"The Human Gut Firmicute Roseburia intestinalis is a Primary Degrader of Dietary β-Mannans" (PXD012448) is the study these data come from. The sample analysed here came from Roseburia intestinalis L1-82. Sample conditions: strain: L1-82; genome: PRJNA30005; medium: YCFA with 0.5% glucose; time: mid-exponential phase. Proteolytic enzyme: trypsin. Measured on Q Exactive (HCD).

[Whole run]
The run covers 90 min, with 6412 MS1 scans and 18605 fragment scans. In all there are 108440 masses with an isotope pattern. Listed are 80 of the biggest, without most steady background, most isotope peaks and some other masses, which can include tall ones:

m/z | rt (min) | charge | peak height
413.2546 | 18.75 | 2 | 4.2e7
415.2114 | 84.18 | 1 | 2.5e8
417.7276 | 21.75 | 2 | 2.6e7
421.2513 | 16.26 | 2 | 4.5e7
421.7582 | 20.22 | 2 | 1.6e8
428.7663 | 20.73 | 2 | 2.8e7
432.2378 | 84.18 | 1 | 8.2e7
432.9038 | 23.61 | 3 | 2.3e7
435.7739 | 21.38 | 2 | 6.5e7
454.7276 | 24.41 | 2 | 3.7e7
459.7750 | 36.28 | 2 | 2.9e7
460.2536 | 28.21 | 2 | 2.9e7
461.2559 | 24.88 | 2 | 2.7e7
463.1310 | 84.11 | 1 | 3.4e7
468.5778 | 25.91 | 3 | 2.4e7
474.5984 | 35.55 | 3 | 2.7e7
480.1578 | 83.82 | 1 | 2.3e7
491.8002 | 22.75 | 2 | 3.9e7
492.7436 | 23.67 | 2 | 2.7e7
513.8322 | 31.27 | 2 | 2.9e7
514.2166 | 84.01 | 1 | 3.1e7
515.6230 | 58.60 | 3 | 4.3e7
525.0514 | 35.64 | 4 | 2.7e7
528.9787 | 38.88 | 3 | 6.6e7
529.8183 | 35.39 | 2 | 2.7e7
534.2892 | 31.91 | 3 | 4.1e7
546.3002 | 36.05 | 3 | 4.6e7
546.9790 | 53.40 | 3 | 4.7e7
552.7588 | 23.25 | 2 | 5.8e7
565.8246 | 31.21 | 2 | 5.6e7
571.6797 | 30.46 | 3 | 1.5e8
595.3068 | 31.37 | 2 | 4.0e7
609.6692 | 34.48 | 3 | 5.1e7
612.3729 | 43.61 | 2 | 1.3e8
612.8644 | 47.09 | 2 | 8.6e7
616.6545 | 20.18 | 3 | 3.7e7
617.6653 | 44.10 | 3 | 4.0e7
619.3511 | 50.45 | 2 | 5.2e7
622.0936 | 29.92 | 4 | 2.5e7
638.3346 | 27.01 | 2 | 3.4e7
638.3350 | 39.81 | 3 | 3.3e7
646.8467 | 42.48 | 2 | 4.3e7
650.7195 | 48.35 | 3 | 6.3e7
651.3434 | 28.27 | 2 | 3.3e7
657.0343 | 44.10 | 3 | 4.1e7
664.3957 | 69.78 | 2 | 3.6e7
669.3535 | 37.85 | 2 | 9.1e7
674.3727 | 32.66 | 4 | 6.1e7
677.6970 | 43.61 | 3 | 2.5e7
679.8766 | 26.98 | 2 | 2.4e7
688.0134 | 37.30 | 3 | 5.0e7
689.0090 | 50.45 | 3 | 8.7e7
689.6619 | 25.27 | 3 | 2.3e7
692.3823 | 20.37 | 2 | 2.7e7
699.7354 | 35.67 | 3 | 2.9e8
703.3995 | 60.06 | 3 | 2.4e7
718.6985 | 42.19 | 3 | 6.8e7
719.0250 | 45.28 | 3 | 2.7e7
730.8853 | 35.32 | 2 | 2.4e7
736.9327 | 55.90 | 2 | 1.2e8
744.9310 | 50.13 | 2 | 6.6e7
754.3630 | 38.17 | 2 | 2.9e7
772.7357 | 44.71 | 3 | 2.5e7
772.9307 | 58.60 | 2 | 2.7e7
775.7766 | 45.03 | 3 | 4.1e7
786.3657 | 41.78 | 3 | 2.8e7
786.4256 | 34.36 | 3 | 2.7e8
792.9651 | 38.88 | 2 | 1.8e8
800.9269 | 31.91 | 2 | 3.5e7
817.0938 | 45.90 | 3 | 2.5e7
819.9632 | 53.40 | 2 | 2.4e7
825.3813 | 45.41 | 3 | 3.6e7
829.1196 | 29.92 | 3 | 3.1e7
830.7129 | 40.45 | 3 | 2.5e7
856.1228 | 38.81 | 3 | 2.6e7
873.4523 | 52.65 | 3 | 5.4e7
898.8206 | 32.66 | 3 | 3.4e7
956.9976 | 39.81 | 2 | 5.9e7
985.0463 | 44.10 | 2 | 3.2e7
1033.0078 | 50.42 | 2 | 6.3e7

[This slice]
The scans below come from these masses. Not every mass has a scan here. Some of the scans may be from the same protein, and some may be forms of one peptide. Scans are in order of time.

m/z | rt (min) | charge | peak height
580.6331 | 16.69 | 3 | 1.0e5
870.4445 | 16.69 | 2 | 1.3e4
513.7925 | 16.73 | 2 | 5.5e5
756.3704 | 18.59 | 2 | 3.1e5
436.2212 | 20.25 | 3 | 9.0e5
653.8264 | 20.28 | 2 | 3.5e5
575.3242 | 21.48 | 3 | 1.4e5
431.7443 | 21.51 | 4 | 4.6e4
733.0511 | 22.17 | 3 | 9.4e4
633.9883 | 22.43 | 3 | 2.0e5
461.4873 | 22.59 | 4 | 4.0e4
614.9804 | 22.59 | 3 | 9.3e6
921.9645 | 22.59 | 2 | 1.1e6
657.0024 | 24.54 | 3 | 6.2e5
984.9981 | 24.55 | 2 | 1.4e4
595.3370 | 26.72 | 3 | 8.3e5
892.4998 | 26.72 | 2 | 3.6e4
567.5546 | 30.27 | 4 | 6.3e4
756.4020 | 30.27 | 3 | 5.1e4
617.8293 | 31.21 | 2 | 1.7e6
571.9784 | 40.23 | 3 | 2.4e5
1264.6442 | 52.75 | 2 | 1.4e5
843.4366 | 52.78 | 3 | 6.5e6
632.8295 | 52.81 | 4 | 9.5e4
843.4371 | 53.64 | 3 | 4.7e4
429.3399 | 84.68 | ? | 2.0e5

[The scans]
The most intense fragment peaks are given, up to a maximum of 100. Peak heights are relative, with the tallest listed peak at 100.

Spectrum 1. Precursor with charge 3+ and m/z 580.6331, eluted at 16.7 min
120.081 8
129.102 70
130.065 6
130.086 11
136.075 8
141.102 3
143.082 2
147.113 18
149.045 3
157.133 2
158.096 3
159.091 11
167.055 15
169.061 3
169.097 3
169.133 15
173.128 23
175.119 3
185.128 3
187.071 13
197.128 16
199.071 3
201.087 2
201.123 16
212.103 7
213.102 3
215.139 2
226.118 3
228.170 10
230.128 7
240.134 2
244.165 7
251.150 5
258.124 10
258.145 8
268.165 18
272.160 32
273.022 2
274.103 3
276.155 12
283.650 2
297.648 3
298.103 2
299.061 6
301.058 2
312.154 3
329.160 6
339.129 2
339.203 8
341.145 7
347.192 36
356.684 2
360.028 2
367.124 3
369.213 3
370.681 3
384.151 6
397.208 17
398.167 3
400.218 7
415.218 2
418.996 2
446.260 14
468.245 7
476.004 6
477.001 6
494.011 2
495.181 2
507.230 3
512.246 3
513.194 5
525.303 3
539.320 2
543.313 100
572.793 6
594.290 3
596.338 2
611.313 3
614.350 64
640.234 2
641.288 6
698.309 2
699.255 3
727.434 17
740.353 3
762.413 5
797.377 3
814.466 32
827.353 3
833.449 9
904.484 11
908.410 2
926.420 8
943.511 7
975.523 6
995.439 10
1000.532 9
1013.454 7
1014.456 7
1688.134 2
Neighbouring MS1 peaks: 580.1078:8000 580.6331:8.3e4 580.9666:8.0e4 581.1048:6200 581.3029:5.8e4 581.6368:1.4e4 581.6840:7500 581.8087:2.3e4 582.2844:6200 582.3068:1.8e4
Matched peaks: 147.11 y1, 276.16 y2, 347.19 y3, 446.26 y4, 543.31 y5, 272.16 y5++, 614.35 y6, 727.43 y7, 814.47 y8, 943.51 y9, 1000.53 y10, 228.17 b2, 400.22 b4, 611.31 b6, 740.35 b7, 370.68 b7++, 797.38 b8, 926.42 b9, 1013.45 b10, 507.23 b10++, 129.10 y1-H2O, 130.09 y1-NH3, 258.15 y2-H2O, 525.30 y5-H2O, 596.34 y6-H2O, 240.13 b5-H2O++, 594.29 b6-NH3, 297.65 b6-NH3++, 908.41 b9-H2O, 995.44 b10-H2O, 141.10 AP-CO internal, 157.13 LA-CO internal, 169.06 EG-H2O internal, 169.10 AP internal, 169.13 PV-CO internal, 173.13 SL-CO internal, 185.13 LA internal, 187.07 EG internal, 197.13 PV internal, 201.09 AE internal, 201.12 SL internal, 212.10 PN internal, 268.17 APV internal, 274.10 GES internal, 339.20 APVA internal, 341.15 PNE internal, 369.21 SLAP internal, 384.15 N[+0.9840]GPN internal, 397.21 PVAE internal, 398.17 GPNE internal, 1014.46 b10 M+1
Top hit: VKN[+0.9840]GPNEGESLAPVAEK
P(correct): 95%
Also possible: n/a
Source protein: Phosphoglycerate kinase (pgk, C7GDN2)

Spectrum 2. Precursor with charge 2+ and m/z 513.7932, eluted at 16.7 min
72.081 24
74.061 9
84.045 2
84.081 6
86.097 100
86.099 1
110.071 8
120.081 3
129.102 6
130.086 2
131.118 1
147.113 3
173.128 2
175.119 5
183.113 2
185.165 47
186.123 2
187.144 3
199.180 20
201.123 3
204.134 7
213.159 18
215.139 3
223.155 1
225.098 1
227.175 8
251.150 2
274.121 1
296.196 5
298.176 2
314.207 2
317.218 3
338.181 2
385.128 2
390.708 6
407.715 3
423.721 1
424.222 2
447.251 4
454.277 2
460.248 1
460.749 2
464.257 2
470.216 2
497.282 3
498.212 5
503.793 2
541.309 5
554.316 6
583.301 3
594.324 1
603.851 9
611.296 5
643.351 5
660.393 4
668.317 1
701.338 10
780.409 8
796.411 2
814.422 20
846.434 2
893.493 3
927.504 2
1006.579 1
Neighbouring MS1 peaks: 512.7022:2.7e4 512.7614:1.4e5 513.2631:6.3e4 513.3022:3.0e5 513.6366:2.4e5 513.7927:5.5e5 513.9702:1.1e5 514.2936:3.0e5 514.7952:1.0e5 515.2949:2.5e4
Matched peaks: 147.11 y1, 204.13 y2, 317.22 y3, 454.28 y4, 541.31 y5, 701.34 y6, 814.42 y7, 407.72 y7++, 927.50 y8, 464.26 y8++, 213.16 b2, 129.10 y1-H2O, 130.09 y1-NH3, 186.12 y2-H2O, 796.41 y7-H2O, 185.17 a2, 199.18 IL-CO internal, 223.16 HL-CO internal, 225.10 SH internal, 227.18 IL internal, 251.15 HL internal, 274.12 LC[+57.0215] internal, 338.18 SHL internal, 385.13 C[+57.0215]SH internal, 498.21 LC[+57.0215]SH internal, 72.08 Imm-V, 84.08 Imm-K-NH3, 86.10 Imm-L/I, 110.07 Imm-H
Top hit: VILC[+57.0215]SHLGK
P(correct): 99%
Also possible: n/a
Source protein: Phosphoglycerate kinase (pgk, C7GDN2)

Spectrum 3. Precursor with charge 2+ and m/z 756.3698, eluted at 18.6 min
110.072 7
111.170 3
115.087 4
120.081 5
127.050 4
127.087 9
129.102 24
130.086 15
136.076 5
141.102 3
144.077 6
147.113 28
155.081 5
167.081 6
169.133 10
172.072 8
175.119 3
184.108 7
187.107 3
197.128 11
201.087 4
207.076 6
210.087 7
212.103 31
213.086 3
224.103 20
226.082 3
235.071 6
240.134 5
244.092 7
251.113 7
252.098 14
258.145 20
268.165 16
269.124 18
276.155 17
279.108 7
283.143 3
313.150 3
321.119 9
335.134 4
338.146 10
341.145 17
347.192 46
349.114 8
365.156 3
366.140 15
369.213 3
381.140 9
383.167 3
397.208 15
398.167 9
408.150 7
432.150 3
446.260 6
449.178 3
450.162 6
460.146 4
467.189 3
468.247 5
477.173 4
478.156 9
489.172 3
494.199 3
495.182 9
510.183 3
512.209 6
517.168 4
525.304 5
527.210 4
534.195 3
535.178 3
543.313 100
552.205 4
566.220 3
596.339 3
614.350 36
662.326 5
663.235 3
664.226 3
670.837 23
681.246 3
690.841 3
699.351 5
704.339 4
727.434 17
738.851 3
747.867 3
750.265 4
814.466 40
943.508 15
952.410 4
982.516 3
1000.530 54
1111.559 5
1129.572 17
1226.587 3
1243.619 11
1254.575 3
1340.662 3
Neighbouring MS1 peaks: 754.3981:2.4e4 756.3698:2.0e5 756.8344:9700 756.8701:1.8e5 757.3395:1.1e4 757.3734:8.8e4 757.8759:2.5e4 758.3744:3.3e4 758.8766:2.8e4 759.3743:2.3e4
Relative to scan 1, the neutral mass is about 228.15 Da lighter. The peaks in common include that scan's y3, y4, y5, y6, y7, y8, y9 and y10. Moved by the same mass: that scan's b4 to 172.07 (b2 here), b6 to 383.17 (b4 here), b7 to 512.21 (b5 here).
Matched peaks: 147.11 y1, 276.16 y2, 347.19 y3, 446.26 y4, 543.31 y5, 614.35 y6, 727.43 y7, 814.47 y8, 943.51 y9, 1000.53 y10, 1129.57 y11, 1243.62 y12, 1340.66 y13, 670.84 y13++, 699.35 y14++, 172.07 b2, 269.12 b3, 383.17 b4, 512.21 b5, 129.10 y1-H2O, 130.09 y1-NH3, 258.15 y2-H2O, 525.30 y5-H2O, 596.34 y6-H2O, 982.52 y10-H2O, 1111.56 y11-H2O, 1226.59 y12-NH3, 662.33 y13-NH3++, 690.84 y14-NH3++, 251.11 b3-H2O, 252.10 b3-NH3, 365.16 b4-H2O, 366.14 b4-NH3, 494.20 b5-H2O, 495.18 b5-NH3, 552.21 b6-NH3, 681.25 b7-NH3, 144.08 a2, 127.09 GP-CO internal, 155.08 GP internal, 169.13 PV-CO internal, 184.11 PN-CO internal, 197.13 PV internal, 201.09 AE internal, 212.10 PN internal, 226.08 NE-H2O internal, 244.09 NE internal, 268.17 APV internal, 341.15 PNE internal, 369.21 SLAP internal, 397.21 PVAE internal, 398.17 GPNE internal, 527.21 PNEGE internal
Top hit: NGPNEGESLAPVAEK
P(correct): 99%
Also possible: n/a
Source protein: Phosphoglycerate kinase (pgk, C7GDN2)

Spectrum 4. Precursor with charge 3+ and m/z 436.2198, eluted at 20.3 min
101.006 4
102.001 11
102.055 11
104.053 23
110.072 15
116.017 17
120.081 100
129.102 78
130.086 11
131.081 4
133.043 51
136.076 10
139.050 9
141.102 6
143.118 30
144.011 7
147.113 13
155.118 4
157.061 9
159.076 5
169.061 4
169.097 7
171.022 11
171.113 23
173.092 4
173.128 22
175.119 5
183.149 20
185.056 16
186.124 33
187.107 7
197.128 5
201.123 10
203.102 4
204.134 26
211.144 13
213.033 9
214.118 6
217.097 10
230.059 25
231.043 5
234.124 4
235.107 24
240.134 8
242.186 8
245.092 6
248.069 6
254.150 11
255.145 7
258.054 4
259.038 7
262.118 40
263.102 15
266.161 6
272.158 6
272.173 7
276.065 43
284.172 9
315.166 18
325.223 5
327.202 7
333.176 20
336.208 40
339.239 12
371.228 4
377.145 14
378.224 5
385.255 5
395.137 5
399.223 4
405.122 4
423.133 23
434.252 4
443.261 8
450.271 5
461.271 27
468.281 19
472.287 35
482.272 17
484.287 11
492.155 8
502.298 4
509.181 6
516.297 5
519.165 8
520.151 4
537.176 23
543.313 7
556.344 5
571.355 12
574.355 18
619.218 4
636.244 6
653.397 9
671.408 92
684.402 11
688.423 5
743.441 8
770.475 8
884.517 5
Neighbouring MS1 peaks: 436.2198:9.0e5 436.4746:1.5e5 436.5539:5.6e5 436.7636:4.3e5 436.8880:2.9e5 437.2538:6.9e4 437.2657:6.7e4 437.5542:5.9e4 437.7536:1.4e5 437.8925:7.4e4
Matched peaks: 147.11 y1, 204.13 y2, 333.18 y3, 461.27 y4, 574.36 y5, 671.41 y6, 336.21 y6++, 770.48 y7, 884.52 y8, 516.30 y9++, 276.07 b2, 423.13 b3, 537.18 b4, 636.24 b5, 129.10 y1-H2O, 130.09 y1-NH3, 186.12 y2-H2O, 187.11 y2-NH3, 315.17 y3-H2O, 443.26 y4-H2O, 556.34 y5-H2O, 653.40 y6-H2O, 327.20 y6-H2O++, 434.25 y8-NH3++, 258.05 b2-H2O, 405.12 b3-H2O, 519.17 b4-H2O, 520.15 b4-NH3, 619.22 b5-NH3, 133.04 a1, 248.07 a2, 395.14 a3, 509.18 a4, 183.15 PL-CO internal, 197.13 VP internal, 211.14 PL internal, 214.12 NV internal, 234.12 FN-CO internal, 235.11 DF-CO internal, 242.19 LK internal, 262.12 FN internal, 263.10 DF internal, 339.24 PLK internal, 371.23 LKE internal, 377.15 DFN internal, 468.28 PLKE internal, 102.06 Imm-E, 120.08 Imm-F
Top hit: C[+57.0215]DFNVPLKEGK
P(correct): 99%
Also possible: n/a
Source protein: Phosphoglycerate kinase (pgk, C7GDN2)

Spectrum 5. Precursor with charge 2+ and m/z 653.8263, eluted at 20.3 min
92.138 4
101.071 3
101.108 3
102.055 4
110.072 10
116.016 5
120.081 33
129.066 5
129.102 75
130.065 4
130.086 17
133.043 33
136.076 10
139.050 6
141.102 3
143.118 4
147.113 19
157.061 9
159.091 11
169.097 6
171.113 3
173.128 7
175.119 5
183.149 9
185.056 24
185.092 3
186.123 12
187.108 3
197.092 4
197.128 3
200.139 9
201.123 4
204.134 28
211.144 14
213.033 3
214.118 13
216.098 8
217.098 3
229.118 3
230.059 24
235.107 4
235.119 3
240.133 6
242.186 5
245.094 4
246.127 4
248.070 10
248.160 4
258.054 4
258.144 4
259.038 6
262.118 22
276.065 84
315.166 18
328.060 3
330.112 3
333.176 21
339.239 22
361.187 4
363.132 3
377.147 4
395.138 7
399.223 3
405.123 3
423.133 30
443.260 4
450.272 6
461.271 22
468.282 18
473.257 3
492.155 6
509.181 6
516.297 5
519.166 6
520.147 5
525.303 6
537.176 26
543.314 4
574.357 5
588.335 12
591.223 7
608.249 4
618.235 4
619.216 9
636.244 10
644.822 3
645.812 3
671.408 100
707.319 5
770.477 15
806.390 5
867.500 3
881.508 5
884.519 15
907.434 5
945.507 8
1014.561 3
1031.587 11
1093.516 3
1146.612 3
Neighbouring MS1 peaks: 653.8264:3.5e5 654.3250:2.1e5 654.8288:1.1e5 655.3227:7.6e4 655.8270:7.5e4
The same neutral mass as scan 4, in a different charge state and at about the same time. Recurring here: scan 4's y2, y3, y4, y5, y6, y7, y8 and y9++.
Matched peaks: 147.11 y1, 204.13 y2, 333.18 y3, 461.27 y4, 574.36 y5, 671.41 y6, 770.48 y7, 884.52 y8, 1031.59 y9, 516.30 y9++, 1146.61 y10, 276.07 b2, 423.13 b3, 537.18 b4, 636.24 b5, 129.10 y1-H2O, 130.09 y1-NH3, 186.12 y2-H2O, 187.11 y2-NH3, 315.17 y3-H2O, 443.26 y4-H2O, 867.50 y8-NH3, 1014.56 y9-NH3, 258.05 b2-H2O, 405.12 b3-H2O, 519.17 b4-H2O, 520.15 b4-NH3, 618.24 b5-H2O, 619.22 b5-NH3, 133.04 a1, 248.07 a2, 395.14 a3, 509.18 a4, 608.25 a5, 644.82 parent-H2O++, 183.15 PL-CO internal, 197.13 VP internal, 211.14 PL internal, 214.12 NV internal, 240.13 KE-H2O internal, 242.19 LK internal, 258.14 KE internal, 262.12 FN internal, 339.24 PLK internal, 361.19 FNV internal, 377.15 DFN internal, 468.28 PLKE internal, 525.30 PLKEG internal, 101.11 Imm-K, 102.06 Imm-E, 120.08 Imm-F
Top hit: C[+57.0215]DFNVPLKEGK
P(correct): 99%
Also possible: n/a
Source protein: Phosphoglycerate kinase (pgk, C7GDN2)

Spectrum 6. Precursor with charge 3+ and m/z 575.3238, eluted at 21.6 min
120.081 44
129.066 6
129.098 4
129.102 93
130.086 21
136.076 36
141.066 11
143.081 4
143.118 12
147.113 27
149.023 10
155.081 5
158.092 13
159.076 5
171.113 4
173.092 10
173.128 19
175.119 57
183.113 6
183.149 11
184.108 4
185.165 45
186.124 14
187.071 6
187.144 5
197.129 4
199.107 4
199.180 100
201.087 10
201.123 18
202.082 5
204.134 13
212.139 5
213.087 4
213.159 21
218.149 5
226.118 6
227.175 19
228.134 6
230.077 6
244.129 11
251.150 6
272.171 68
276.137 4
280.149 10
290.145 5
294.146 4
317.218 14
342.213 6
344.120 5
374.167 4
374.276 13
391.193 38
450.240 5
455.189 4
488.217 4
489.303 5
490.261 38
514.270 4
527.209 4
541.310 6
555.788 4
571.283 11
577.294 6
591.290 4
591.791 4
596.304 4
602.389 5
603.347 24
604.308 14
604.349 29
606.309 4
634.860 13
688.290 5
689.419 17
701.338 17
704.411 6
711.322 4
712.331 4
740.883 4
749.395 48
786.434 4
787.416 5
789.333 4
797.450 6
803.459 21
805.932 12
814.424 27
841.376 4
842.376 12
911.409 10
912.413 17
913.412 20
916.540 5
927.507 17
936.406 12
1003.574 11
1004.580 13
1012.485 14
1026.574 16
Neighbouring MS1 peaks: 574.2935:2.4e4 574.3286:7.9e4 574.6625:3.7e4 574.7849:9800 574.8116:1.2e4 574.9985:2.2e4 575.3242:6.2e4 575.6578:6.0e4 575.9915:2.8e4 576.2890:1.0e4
Against scan 2, the neutral mass is about 697.38 Da heavier. Recurring here: that scan's y1, y2, y3, y5, y6, y7 and y8.
Matched peaks: 147.11 y1, 204.13 y2, 317.22 y3, 541.31 y5, 701.34 y6, 814.42 y7, 927.51 y8, 1026.57 y9, 634.86 y12++, 749.40 y14++, 805.93 y15++, 227.18 b2, 797.45 b8, 129.10 y1-H2O, 130.09 y1-NH3, 186.12 y2-H2O, 740.88 y14-NH3++, 199.18 a2, 230.08 DGG internal, 342.21 GGKV internal, 344.12 NDGG internal
Top hit: LINDGGKVILC[+57.0215]SHLGK
P(correct): 99%
Also possible: n/a
Source protein: Phosphoglycerate kinase (pgk, C7GDN2)
Likely also present: M[+15.9949]KTVQISLNSIDKVK, charge 3, m/z 573.99; its peaks: 276.14 b2, 374.28 y3, 489.30 y4, 602.39 y5, 604.31 b5, 689.42 y6, 803.46 y7, 916.54 y8, 1003.57 y9

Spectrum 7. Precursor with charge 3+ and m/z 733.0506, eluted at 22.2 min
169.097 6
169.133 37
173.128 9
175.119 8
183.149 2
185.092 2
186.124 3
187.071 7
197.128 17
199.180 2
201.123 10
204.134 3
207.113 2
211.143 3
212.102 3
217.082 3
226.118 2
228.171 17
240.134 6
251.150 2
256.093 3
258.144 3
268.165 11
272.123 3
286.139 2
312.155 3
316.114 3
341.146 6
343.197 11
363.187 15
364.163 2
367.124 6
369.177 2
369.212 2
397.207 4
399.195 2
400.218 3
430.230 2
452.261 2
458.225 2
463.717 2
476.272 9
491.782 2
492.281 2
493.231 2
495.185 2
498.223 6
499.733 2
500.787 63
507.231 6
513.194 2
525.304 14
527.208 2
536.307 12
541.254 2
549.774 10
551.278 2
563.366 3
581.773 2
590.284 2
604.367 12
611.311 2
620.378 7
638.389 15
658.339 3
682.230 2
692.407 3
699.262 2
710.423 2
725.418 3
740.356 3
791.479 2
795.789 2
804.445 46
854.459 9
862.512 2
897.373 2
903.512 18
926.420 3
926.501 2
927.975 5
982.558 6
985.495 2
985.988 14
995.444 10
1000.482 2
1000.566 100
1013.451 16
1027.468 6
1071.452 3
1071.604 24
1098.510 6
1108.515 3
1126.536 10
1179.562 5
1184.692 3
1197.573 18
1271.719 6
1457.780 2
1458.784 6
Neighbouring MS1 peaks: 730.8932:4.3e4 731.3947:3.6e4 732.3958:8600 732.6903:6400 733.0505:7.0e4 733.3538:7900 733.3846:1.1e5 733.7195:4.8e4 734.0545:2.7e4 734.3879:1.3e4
Compared with scan 1, this peptide measures about 457.25 Da heavier. Shared peaks include that scan's b2, b4, b6, b7, b9, b10 and b10++. Shifted by that mass, divided by the ion's charge: scan 1's y1 to 604.37 (y5 here), y3 to 804.45 (y7 here), y4 to 903.51 (y8 here), y5 to 1000.57 (y9 here), y5++ to 500.79 (y9++ here).
Matched peaks: 363.19 y3, 476.27 y4, 604.37 y5, 804.45 y7, 903.51 y8, 452.26 y8++, 1000.57 y9, 500.79 y9++, 1071.60 y10, 536.31 y10++, 1184.69 y11, 1271.72 y12, 1457.78 y14, 927.98 y18++, 985.50 y19++, 228.17 b2, 343.20 b3, 400.22 b4, 611.31 b6, 740.36 b7, 399.20 b8++, 926.42 b9, 463.72 b9++, 1013.45 b10, 507.23 b10++, 1126.54 b11, 1197.57 b12, 258.14 y2-H2O, 982.56 y9-H2O, 491.78 y9-H2O++, 211.14 b2-NH3, 240.13 b5-H2O++, 995.44 b10-H2O, 498.22 b10-H2O++, 1179.56 b12-H2O, 590.28 b12-H2O++, 169.10 AP internal, 169.13 PV-CO internal, 173.13 SL-CO internal, 187.07 EG internal, 197.13 PV internal, 201.12 SL internal, 212.10 PN internal, 217.08 ES internal, 268.17 APV internal, 316.11 EGE internal, 341.15 PNE internal, 369.21 SLAP internal, 397.21 PVAE internal, 525.30 PVAEK internal, 527.21 PNEGE internal, 638.39 PVAEKL internal, 492.28 y9-H2O++ M+1
Top hit: VKN[+0.9840]GPNEGESLAPVAEKLSEK
P(correct): 99%
Also possible: n/a
Source protein: Phosphoglycerate kinase (pgk, C7GDN2)

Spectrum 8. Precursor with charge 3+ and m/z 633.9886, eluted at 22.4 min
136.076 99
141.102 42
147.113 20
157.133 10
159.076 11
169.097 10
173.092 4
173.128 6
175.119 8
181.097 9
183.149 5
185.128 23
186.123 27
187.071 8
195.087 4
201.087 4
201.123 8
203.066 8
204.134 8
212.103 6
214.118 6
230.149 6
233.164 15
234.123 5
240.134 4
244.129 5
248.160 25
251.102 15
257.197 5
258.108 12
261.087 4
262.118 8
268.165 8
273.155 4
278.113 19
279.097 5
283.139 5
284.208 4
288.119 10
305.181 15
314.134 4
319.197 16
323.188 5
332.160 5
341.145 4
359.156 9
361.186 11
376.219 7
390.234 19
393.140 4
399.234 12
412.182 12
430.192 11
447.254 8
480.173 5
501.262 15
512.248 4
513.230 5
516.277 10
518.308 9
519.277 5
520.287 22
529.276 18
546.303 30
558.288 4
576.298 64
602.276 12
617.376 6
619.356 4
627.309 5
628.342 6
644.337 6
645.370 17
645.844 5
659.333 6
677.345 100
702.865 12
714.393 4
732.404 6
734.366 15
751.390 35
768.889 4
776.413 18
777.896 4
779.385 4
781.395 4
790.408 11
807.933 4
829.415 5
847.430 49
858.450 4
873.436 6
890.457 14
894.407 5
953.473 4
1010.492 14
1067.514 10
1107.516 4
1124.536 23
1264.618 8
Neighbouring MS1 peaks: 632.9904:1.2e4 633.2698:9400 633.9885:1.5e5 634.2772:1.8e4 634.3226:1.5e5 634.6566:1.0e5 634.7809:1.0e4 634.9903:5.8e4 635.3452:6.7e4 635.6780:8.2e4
Matched peaks: 147.11 y1, 248.16 y2, 319.20 y3, 390.23 y4, 519.28 y5, 576.30 y6, 677.35 y7, 776.41 y8, 890.46 y9, 186.12 b1, 399.23 b3, 546.30 b4, 645.37 b5, 323.19 b5++, 732.40 b6, 847.43 b7, 1010.49 b8, 1124.54 b9, 230.15 y2-H2O, 501.26 y5-H2O, 558.29 y6-H2O, 659.33 y7-H2O, 873.44 y9-NH3, 268.17 b2-NH3, 529.28 b4-NH3, 628.34 b5-NH3, 714.39 b6-H2O, 829.42 b7-H2O, 1107.52 b9-NH3, 257.20 a2, 518.31 a4, 617.38 a5, 159.08 TG internal, 173.09 AT internal, 173.13 VT-CO internal, 187.07 GE internal, 201.09 EA internal, 201.12 VT internal, 203.07 SD internal, 214.12 VN internal, 234.12 NF-CO internal, 244.13 AAT internal, 251.10 DY-CO internal, 258.11 GEA internal, 262.12 NF internal, 278.11 YN internal, 279.10 DY internal, 288.12 TGE internal, 359.16 TGEA internal, 361.19 VNF internal, 393.14 DYN internal, 480.17 SDYN internal, 136.08 Imm-Y
Top hit: [+57.0215]-KVNFVSDYNVTGEAATK
P(correct): 50%
Also possible: K[+57.0215]VNFVSDYNVTGEAATK (40%)
Source protein: Phosphoglycerate kinase (pgk, C7GDN2)

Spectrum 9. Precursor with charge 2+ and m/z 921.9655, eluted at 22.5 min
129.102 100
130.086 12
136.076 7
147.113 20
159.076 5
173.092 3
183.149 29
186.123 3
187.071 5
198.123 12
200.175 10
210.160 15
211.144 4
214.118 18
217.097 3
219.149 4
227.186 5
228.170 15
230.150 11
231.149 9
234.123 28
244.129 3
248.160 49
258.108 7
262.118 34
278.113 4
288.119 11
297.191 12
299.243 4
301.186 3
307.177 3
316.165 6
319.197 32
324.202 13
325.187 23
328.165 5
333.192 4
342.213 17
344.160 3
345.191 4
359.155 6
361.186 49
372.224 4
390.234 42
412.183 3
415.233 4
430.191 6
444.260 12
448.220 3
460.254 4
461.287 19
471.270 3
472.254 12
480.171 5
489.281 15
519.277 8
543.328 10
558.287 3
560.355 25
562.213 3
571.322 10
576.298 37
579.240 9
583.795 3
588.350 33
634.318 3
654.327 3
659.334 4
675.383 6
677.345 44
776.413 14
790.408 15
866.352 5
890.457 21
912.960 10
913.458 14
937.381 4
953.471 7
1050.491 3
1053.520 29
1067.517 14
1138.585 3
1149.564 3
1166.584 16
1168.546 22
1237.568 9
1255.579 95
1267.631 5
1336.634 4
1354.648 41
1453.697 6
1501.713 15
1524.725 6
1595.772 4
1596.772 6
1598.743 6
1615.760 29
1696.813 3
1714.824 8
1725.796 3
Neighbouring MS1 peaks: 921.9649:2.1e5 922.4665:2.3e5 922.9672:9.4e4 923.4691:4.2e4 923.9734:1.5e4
Matched peaks: 147.11 y1, 248.16 y2, 319.20 y3, 390.23 y4, 519.28 y5, 576.30 y6, 677.35 y7, 776.41 y8, 890.46 y9, 1053.52 y10, 1168.55 y11, 1255.58 y12, 1354.65 y13, 1501.71 y14, 1615.76 y15, 1714.82 y16, 228.17 b2, 342.21 b3, 489.28 b4, 588.35 b5, 675.38 b6, 790.41 b7, 953.47 b8, 1067.52 b9, 1166.58 b10, 583.80 b10++, 1267.63 b11, 634.32 b11++, 1453.70 b13, 1524.73 b14, 1595.77 b15, 1696.81 b16, 129.10 y1-H2O, 130.09 y1-NH3, 230.15 y2-H2O, 301.19 y3-H2O, 372.22 y4-H2O, 558.29 y6-H2O, 659.33 y7-H2O, 1237.57 y12-H2O, 1336.63 y13-H2O, 1598.74 y15-NH3, 210.16 b2-H2O, 211.14 b2-NH3, 324.20 b3-H2O, 325.19 b3-NH3, 471.27 b4-H2O, 472.25 b4-NH3, 571.32 b5-NH3, 1050.49 b9-NH3, 1149.56 b10-NH3, 200.18 a2, 461.29 a4, 560.36 a5, 1138.59 a10, 912.96 parent-H2O++, 913.46 parent-NH3++, 159.08 TG internal, 173.09 AT internal, 186.12 VN-CO internal, 187.07 GE internal, 214.12 VN internal, 234.12 NF-CO internal, 244.13 AAT internal, 258.11 GEA internal, 262.12 NF internal, 278.11 YN internal, 288.12 TGE internal, 359.16 TGEA internal, 361.19 VNF internal, 448.22 NFVS internal, 460.25 VNFV internal, 480.17 SDYN internal, 136.08 Imm-Y, 1596.77 b15 M+1
Top hit: KVNFVSDYNVTGEAATK
P(correct): 99%
Also possible: n/a
Source protein: Phosphoglycerate kinase (pgk, C7GDN2)

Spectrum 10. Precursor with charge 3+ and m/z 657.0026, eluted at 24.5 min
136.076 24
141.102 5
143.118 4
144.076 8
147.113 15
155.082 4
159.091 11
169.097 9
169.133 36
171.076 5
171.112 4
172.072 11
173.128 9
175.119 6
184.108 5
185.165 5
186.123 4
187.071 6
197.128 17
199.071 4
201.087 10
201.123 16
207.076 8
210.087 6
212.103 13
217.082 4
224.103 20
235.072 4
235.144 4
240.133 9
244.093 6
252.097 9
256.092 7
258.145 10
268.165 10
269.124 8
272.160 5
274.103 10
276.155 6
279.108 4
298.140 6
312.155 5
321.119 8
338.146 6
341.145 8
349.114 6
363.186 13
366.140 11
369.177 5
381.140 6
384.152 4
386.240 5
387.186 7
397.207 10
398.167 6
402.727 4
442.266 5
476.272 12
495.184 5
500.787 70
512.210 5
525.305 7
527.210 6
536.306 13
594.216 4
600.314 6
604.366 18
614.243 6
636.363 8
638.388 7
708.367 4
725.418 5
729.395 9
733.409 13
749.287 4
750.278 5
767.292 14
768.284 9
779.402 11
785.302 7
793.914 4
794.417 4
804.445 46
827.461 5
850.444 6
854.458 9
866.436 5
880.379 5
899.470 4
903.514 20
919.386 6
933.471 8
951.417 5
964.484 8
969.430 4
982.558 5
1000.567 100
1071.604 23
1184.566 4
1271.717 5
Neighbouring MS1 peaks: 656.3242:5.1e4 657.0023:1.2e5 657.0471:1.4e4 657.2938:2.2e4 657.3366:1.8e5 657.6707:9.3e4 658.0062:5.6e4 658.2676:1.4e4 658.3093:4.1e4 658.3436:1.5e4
Against scan 3, the neutral mass is about 457.26 Da heavier. The peaks in common include scan 3's b2, b3, b5, y1 and y2. Shifted by that mass: scan 3's y3 to 804.45 (y7 here), y4 to 903.51 (y8 here), y5 to 1000.57 (y9 here), y6 to 1071.60 (y10 here), y8 to 1271.72 (y12 here).
Matched peaks: 147.11 y1, 276.16 y2, 363.19 y3, 476.27 y4, 604.37 y5, 733.41 y6, 804.45 y7, 402.73 y7++, 903.51 y8, 1000.57 y9, 500.79 y9++, 1071.60 y10, 536.31 y10++, 1271.72 y12, 636.36 y12++, 729.40 y14++, 793.91 y15++, 899.47 y17++, 172.07 b2, 269.12 b3, 512.21 b5, 785.30 b8, 969.43 b10, 258.15 y2-H2O, 982.56 y9-H2O, 252.10 b3-NH3, 366.14 b4-NH3, 495.18 b5-NH3, 767.29 b8-H2O, 768.28 b8-NH3, 880.38 b9-H2O, 951.42 b10-H2O, 144.08 a2, 141.10 AP-CO internal, 143.12 VA-CO internal, 155.08 GP internal, 169.10 AP internal, 169.13 PV-CO internal, 171.11 VA internal, 173.13 SL-CO internal, 184.11 PN-CO internal, 187.07 EG internal, 197.13 PV internal, 199.07 ES-H2O internal, 201.09 AE internal, 201.12 SL internal, 212.10 PN internal, 217.08 ES internal, 244.09 NE internal, 256.09 GES-H2O internal, 268.17 APV internal, 272.16 SLA internal, 274.10 GES internal, 341.15 PNE internal, 387.19 GESL internal, 397.21 PVAE internal, 398.17 GPNE internal, 442.27 AEKL internal, 525.31 PVAEK internal, 527.21 PNEGE internal, 614.24 PNEGES internal, 638.39 PVAEKL internal, 794.42 y15++ M+1
Top hit: NGPNEGESLAPVAEKLSEK
P(correct): 99%
Also possible: n/a
Source protein: Phosphoglycerate kinase (pgk, C7GDN2)

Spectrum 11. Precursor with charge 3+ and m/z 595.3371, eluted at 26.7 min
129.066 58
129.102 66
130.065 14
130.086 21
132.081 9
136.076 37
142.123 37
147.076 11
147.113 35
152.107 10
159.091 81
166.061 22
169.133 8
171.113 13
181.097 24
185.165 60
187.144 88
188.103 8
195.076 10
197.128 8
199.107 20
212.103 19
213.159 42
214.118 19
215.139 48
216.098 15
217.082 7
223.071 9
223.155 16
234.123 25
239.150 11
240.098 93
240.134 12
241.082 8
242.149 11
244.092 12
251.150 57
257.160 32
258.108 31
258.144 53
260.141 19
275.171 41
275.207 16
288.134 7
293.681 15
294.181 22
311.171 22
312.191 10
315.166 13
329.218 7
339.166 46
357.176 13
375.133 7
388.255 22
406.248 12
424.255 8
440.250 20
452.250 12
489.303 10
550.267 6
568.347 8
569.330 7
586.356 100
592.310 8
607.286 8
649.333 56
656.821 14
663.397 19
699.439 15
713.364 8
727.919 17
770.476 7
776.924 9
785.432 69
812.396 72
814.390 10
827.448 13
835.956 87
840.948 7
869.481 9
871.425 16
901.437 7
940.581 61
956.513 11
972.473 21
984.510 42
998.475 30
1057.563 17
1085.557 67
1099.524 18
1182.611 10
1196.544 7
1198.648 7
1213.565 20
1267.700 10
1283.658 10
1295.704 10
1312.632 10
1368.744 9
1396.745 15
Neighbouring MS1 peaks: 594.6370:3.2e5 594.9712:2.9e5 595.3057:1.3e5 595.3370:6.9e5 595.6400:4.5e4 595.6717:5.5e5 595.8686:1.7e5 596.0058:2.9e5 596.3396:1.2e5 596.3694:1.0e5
Matched peaks: 147.11 y1, 275.17 y2, 388.26 y3, 489.30 y4, 586.36 y5, 293.68 y5++, 699.44 y6, 770.48 y7, 663.40 y12++, 727.92 y13++, 785.43 y14++, 835.96 y15++, 215.14 b2, 1085.56 b10, 1198.65 b11, 1295.70 b12, 1396.75 b13, 129.10 y1-H2O, 130.09 y1-NH3, 257.16 y2-H2O, 258.14 y2-NH3, 568.35 y5-H2O, 569.33 y5-NH3, 776.92 y14-NH3++, 827.45 y15-NH3++, 197.13 b2-H2O, 187.14 a2, 1057.56 a10, 1267.70 a12, 1368.74 a13, 294.18 LPT-H2O internal, 312.19 LPT internal, 440.25 PTIQ internal
Top hit: ITDETRINAALPTIQK
P(correct): 99%
Also possible: n/a
Source protein: Phosphoglycerate kinase (pgk, C7GDN2)
Likely also present: EQVIVNTWYGGEMKK, charge 3, m/z 594.64; its peaks: 258.11 b2, 275.21 y2, 357.18 b3, 406.25 y3, 592.31 y5, 649.33 y6, 812.40 y7, 998.48 y8, 1099.52 y9, 1213.57 y10, 1312.63 y11

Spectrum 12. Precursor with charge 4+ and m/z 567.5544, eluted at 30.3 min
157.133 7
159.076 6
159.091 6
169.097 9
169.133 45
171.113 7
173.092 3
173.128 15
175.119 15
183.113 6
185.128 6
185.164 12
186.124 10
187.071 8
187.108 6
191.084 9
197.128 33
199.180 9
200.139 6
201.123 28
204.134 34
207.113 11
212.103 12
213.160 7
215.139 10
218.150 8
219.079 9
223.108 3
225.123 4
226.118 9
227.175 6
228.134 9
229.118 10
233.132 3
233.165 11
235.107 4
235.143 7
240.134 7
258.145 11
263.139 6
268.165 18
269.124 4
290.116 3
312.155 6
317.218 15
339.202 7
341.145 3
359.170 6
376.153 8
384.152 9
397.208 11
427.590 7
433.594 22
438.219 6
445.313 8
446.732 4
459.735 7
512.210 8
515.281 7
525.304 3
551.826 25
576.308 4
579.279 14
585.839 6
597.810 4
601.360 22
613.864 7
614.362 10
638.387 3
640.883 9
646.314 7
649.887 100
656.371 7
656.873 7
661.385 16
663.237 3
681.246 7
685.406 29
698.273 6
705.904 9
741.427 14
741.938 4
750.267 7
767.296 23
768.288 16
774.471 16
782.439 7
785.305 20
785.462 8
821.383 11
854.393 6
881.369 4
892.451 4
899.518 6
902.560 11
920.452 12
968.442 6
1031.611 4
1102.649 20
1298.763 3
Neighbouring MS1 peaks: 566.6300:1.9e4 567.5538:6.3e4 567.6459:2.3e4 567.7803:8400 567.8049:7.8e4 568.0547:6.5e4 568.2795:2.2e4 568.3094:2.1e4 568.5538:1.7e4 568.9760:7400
Relative to scan 10, the neutral mass is about 298.20 Da heavier. The peaks in common include that scan's b3, b5 and b8. Shifted by that mass: that scan's y1 to 445.31 (y4 here), y3 to 661.39 (y6 here), y4 to 774.47 (y7 here), y5 to 902.56 (y8 here), y6 to 1031.61 (y9 here).
Matched peaks: 204.13 y2, 317.22 y3, 445.31 y4, 661.39 y6, 774.47 y7, 902.56 y8, 1031.61 y9, 1102.65 y10, 551.83 y10++, 601.36 y11++, 1298.76 y12, 649.89 y12++, 433.59 y12+++, 685.41 y13++, 785.46 y15++, 269.12 b3, 512.21 b5, 698.27 b7, 785.31 b8, 186.12 y2-H2O, 187.11 y2-NH3, 640.88 y12-H2O++, 681.25 b7-NH3, 767.30 b8-H2O, 881.37 b9-NH3, 157.13 LA-CO internal, 159.08 EG-CO internal, 169.10 AP internal, 169.13 PV-CO internal, 171.11 VA internal, 173.13 SL-CO internal, 183.11 SL-H2O internal, 185.13 LA internal, 187.07 EG internal, 197.13 PV internal, 201.12 SL internal, 212.10 PN internal, 240.13 EK-H2O internal, 258.15 EK internal, 268.17 APV internal, 339.20 APVA internal, 341.15 PNE internal, 397.21 PVAE internal, 525.30 PVAEK internal, 638.39 PVAEKL internal
Top hit: NGPNEGESLAPVAEKLSEKLGK
P(correct): 99%
Also possible: n/a
Source protein: Phosphoglycerate kinase (pgk, C7GDN2)

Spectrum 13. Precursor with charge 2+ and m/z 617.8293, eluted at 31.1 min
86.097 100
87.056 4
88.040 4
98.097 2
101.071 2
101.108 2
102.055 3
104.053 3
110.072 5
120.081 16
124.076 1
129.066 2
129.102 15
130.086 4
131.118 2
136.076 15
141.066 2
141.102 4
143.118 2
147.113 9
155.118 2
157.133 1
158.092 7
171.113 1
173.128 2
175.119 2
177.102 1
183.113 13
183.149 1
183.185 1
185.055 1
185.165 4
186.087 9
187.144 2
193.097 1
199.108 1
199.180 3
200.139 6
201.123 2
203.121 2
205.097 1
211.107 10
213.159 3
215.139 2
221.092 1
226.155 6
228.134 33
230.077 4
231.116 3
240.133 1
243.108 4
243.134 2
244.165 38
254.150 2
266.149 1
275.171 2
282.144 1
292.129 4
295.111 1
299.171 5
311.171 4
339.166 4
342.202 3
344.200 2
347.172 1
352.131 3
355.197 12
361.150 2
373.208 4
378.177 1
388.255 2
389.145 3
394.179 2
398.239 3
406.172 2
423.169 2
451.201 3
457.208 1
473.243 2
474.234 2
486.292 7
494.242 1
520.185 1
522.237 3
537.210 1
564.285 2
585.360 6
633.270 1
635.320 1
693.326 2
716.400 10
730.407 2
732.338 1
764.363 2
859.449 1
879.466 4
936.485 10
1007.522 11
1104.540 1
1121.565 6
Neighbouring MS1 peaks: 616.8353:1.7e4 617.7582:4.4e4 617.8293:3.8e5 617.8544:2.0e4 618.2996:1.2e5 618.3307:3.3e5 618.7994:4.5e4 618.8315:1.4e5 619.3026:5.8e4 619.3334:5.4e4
Matched peaks: 147.11 y1, 244.17 y2, 373.21 y3, 486.29 y4, 585.36 y5, 716.40 y6, 879.47 y7, 936.49 y8, 1007.52 y9, 1121.57 y10, 228.13 b2, 299.17 b3, 129.10 y1-H2O, 130.09 y1-NH3, 226.16 y2-H2O, 355.20 y3-H2O, 1104.54 y10-NH3, 211.11 b2-NH3, 282.14 b3-NH3, 339.17 b4-NH3, 633.27 b6-NH3, 732.34 b7-NH3, 200.14 a2, 101.07 AG-CO internal, 129.07 AG internal, 158.09 NA-CO internal, 185.17 VL-CO internal, 186.09 NA internal, 193.10 GY-CO internal, 203.12 MV-CO internal, 213.16 VL internal, 215.14 LE-CO internal, 221.09 GY internal, 231.12 MV internal, 243.11 NAG internal, 243.13 LE internal, 292.13 AGY internal, 295.11 YM internal, 342.20 VLE internal, 344.20 MVL internal, 352.13 GYM internal, 394.18 YMV internal, 406.17 NAGY internal, 423.17 AGYM internal, 451.20 GYMV internal, 473.24 MVLE internal, 86.10 Imm-L/I, 87.06 Imm-N, 101.11 Imm-K, 102.06 Imm-E, 104.05 Imm-M, 136.08 Imm-Y
Top hit: INAGYMVLEPK
P(correct): 99%
Also possible: n/a
Source protein: Glucose-1-phosphate cytidylyltransferase (rfbF, C7G9D9)

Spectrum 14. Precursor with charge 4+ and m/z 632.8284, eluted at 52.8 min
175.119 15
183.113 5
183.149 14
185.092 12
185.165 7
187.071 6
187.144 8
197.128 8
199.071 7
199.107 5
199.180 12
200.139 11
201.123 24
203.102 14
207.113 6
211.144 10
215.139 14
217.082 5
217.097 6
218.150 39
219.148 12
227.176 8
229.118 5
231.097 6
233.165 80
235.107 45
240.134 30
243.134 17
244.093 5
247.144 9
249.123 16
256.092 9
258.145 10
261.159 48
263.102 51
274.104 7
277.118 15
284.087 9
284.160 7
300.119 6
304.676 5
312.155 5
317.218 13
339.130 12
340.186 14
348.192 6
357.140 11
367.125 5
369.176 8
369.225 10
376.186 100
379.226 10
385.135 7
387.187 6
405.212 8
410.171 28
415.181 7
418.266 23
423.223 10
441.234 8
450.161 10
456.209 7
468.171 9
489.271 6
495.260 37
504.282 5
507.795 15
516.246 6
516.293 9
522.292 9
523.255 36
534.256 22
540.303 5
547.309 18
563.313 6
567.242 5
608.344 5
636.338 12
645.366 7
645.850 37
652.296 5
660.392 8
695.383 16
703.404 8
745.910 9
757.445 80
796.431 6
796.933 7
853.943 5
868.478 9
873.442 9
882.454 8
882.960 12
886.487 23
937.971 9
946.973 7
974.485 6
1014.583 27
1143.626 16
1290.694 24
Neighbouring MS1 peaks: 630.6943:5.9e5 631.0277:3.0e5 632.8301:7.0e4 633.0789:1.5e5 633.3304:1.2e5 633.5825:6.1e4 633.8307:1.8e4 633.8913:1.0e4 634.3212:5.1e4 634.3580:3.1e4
Matched peaks: 218.15 y2, 317.22 y3, 418.27 y4, 547.31 y5, 660.39 y6, 757.45 y7, 379.23 y7++, 886.49 y8, 1014.58 y9, 507.80 y9++, 1143.63 y10, 1290.69 y11, 645.85 y11++, 695.38 y12++, 745.91 y13++, 796.43 y14++, 853.94 y15++, 882.45 y16++, 946.97 y17++, 261.16 b2, 376.19 b3, 523.26 b4, 636.34 b5, 200.14 y2-H2O, 201.12 y2-NH3, 868.48 y8-H2O, 563.31 y10-H2O++, 873.44 y16-H2O++, 937.97 y17-H2O++, 233.17 a2, 348.19 a3, 495.26 a4, 608.34 a5, 183.15 PL-CO internal, 185.09 TT-H2O internal, 187.07 EG internal, 199.07 DT-H2O internal, 203.10 TT internal, 211.14 PL internal, 215.14 IE-CO internal, 217.08 DT internal, 219.15 VF-CO internal, 231.10 ET internal, 235.11 FD-CO internal, 240.13 EK-H2O internal, 243.13 IE internal, 247.14 VF internal, 249.12 FE-CO internal, 256.09 GDT-H2O internal, 258.15 EK internal, 263.10 FD internal, 274.10 GDT internal, 277.12 FE internal, 340.19 EPL internal, 369.18 EKE-H2O internal, 387.19 EKE internal, 405.21 FEK internal, 410.17 FDF internal, 415.18 IEGD internal, 441.23 PLET internal, 504.28 VFEK internal, 534.26 FEKE internal, 540.30 PLETV internal, 796.93 y14++ M+1, 882.96 y16++ M+1
Top hit: IFDFIEGDTTVFEKEPLETVAK
P(correct): 99%
Also possible: n/a
Source protein: Glucose-1-phosphate cytidylyltransferase (rfbF, C7G9D9)

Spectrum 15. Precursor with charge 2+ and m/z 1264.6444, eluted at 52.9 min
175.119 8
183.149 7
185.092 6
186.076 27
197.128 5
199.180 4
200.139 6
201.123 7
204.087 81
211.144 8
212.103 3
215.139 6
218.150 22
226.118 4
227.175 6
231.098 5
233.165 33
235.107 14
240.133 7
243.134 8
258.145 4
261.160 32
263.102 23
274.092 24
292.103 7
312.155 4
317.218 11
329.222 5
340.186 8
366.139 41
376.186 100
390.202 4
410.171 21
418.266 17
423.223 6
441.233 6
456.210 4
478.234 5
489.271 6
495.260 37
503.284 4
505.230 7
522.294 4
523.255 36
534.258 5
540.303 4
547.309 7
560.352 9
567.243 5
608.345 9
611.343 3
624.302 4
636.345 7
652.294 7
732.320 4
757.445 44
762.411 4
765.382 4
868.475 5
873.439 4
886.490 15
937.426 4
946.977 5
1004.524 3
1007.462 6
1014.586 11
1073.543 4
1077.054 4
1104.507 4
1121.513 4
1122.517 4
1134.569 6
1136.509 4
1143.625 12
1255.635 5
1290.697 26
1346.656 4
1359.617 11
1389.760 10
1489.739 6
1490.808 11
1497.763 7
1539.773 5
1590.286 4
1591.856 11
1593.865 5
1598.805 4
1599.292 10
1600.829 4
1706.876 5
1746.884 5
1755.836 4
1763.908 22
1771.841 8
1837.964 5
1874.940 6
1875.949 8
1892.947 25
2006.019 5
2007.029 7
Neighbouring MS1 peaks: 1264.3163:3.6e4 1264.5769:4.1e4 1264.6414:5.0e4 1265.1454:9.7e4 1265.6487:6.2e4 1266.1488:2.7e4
Same neutral mass as scan 14, in a different charge state and at about the same time. Recurring here: scan 14's y4, y5, y7, y8, y9, y10, y11 and y17++.
Matched peaks: 218.15 y2, 317.22 y3, 418.27 y4, 547.31 y5, 757.45 y7, 886.49 y8, 1014.59 y9, 1143.63 y10, 1290.70 y11, 1389.76 y12, 1490.81 y13, 1591.86 y14, 1706.88 y15, 1763.91 y16, 1892.95 y17, 946.98 y17++, 2006.02 y18, 1077.05 y19++, 1134.57 y20++, 261.16 b2, 376.19 b3, 523.26 b4, 636.35 b5, 765.38 b6, 937.43 b8, 1771.84 b15, 200.14 y2-H2O, 201.12 y2-NH3, 868.48 y8-H2O, 1746.88 y16-NH3, 1874.94 y17-H2O, 1121.51 b10-H2O, 233.17 a2, 495.26 a4, 608.35 a5, 1255.64 parent-H2O++, 183.15 PL-CO internal, 211.14 PL internal, 215.14 IE-CO internal, 231.10 ET internal, 235.11 FD-CO internal, 240.13 EK-H2O internal, 243.13 IE internal, 258.15 EK internal, 263.10 FD internal, 340.19 EPL internal, 390.20 FIE internal, 410.17 FDF internal, 441.23 PLET internal, 505.23 DFIE internal, 534.26 FEKE internal, 540.30 PLETV internal, 611.34 PLETVA internal, 1122.52 b10-H2O M+1, 1875.95 y17-H2O M+1, 2007.03 y18 M+1
Top hit: IFDFIEGDTTVFEKEPLETVAK
P(correct): 99%
Also possible: n/a
Source protein: Glucose-1-phosphate cytidylyltransferase (rfbF, C7G9D9)

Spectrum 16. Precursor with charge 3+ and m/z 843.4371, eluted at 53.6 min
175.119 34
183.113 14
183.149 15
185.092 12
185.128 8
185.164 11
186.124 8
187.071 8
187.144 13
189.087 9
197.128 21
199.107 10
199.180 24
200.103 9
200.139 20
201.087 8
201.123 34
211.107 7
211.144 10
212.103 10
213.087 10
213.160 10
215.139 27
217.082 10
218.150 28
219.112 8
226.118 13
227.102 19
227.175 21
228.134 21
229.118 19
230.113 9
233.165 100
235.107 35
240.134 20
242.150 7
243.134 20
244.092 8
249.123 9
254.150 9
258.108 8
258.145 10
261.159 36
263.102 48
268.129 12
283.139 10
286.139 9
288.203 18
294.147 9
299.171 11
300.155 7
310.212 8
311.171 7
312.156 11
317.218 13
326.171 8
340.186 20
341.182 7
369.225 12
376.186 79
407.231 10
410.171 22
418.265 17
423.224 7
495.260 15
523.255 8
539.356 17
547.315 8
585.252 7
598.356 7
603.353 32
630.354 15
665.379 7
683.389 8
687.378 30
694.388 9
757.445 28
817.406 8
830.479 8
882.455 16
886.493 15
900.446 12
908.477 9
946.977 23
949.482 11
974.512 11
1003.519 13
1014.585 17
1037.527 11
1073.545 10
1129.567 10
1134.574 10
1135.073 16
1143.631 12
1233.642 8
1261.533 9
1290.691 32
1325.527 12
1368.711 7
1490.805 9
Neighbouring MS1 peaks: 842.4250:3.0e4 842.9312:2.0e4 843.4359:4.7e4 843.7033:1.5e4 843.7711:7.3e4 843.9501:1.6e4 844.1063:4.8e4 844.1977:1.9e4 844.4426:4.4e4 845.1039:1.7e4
Same neutral mass as scan 14, in a different charge state. Recurring here: scan 14's y4, y7, y8, y9, y10, y11, y16++ and y17++.
Matched peaks: 218.15 y2, 317.22 y3, 418.27 y4, 757.45 y7, 886.49 y8, 1014.59 y9, 1143.63 y10, 1290.69 y11, 1490.81 y13, 882.46 y16++, 946.98 y17++, 1003.52 y18++, 1134.57 y20++, 261.16 b2, 376.19 b3, 523.26 b4, 200.14 y2-H2O, 201.12 y2-NH3, 233.17 a2, 495.26 a4, 300.16 IEG internal, 340.19 EPL internal, 410.17 FDF internal, 1135.07 y20++ M+1
Top hit: IFDFIEGDTTVFEKEPLETVAK
P(correct): 99%
Also possible: n/a
Source protein: Glucose-1-phosphate cytidylyltransferase (rfbF, C7G9D9)

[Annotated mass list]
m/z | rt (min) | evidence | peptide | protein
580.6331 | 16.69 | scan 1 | VKN[+0.9840]GPNEGESLAPVAEK | pgk
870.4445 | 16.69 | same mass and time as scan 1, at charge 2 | VKN[+0.9840]GPNEGESLAPVAEK | pgk
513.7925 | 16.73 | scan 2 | VILC[+57.0215]SHLGK | pgk
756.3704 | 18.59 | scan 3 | NGPNEGESLAPVAEK | pgk
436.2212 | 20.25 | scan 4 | C[+57.0215]DFNVPLKEGK | pgk
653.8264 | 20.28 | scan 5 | C[+57.0215]DFNVPLKEGK | pgk
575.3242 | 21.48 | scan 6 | LINDGGKVILC[+57.0215]SHLGK | pgk
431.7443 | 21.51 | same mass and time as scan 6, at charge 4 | LINDGGKVILC[+57.0215]SHLGK | pgk
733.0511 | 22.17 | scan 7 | VKN[+0.9840]GPNEGESLAPVAEKLSEK | pgk
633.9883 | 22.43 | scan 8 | [+57.0215]-KVNFVSDYNVTGEAATK (site uncertain) | pgk
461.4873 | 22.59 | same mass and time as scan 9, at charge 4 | KVNFVSDYNVTGEAATK | pgk
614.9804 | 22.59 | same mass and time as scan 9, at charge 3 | KVNFVSDYNVTGEAATK | pgk
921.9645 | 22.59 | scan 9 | KVNFVSDYNVTGEAATK | pgk
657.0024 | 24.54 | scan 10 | NGPNEGESLAPVAEKLSEK | pgk
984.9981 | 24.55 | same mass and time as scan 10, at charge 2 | NGPNEGESLAPVAEKLSEK | pgk
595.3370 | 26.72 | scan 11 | ITDETRINAALPTIQK | pgk
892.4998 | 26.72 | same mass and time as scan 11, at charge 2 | ITDETRINAALPTIQK | pgk
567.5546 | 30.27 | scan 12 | NGPNEGESLAPVAEKLSEKLGK | pgk
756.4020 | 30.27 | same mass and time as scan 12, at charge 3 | NGPNEGESLAPVAEKLSEKLGK | pgk
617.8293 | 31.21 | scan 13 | INAGYMVLEPK | rfbF
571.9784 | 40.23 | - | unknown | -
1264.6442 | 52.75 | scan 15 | IFDFIEGDTTVFEKEPLETVAK | rfbF
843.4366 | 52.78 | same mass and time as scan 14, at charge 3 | IFDFIEGDTTVFEKEPLETVAK | rfbF
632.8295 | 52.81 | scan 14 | IFDFIEGDTTVFEKEPLETVAK | rfbF
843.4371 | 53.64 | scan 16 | IFDFIEGDTTVFEKEPLETVAK | rfbF
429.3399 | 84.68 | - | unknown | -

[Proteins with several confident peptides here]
- Scans 1, 2, 3, 4, 5, 6, 7, 8, 9, 10, 11 and 12: 10 peptides of Phosphoglycerate kinase (pgk, C7GDN2). These scans cover residues 22-105 of its 407 residues.
- Scans 13, 14, 15 and 16: 2 peptides of Glucose-1-phosphate cytidylyltransferase (rfbF, C7G9D9). These scans cover residues 186-218 of its 258 residues.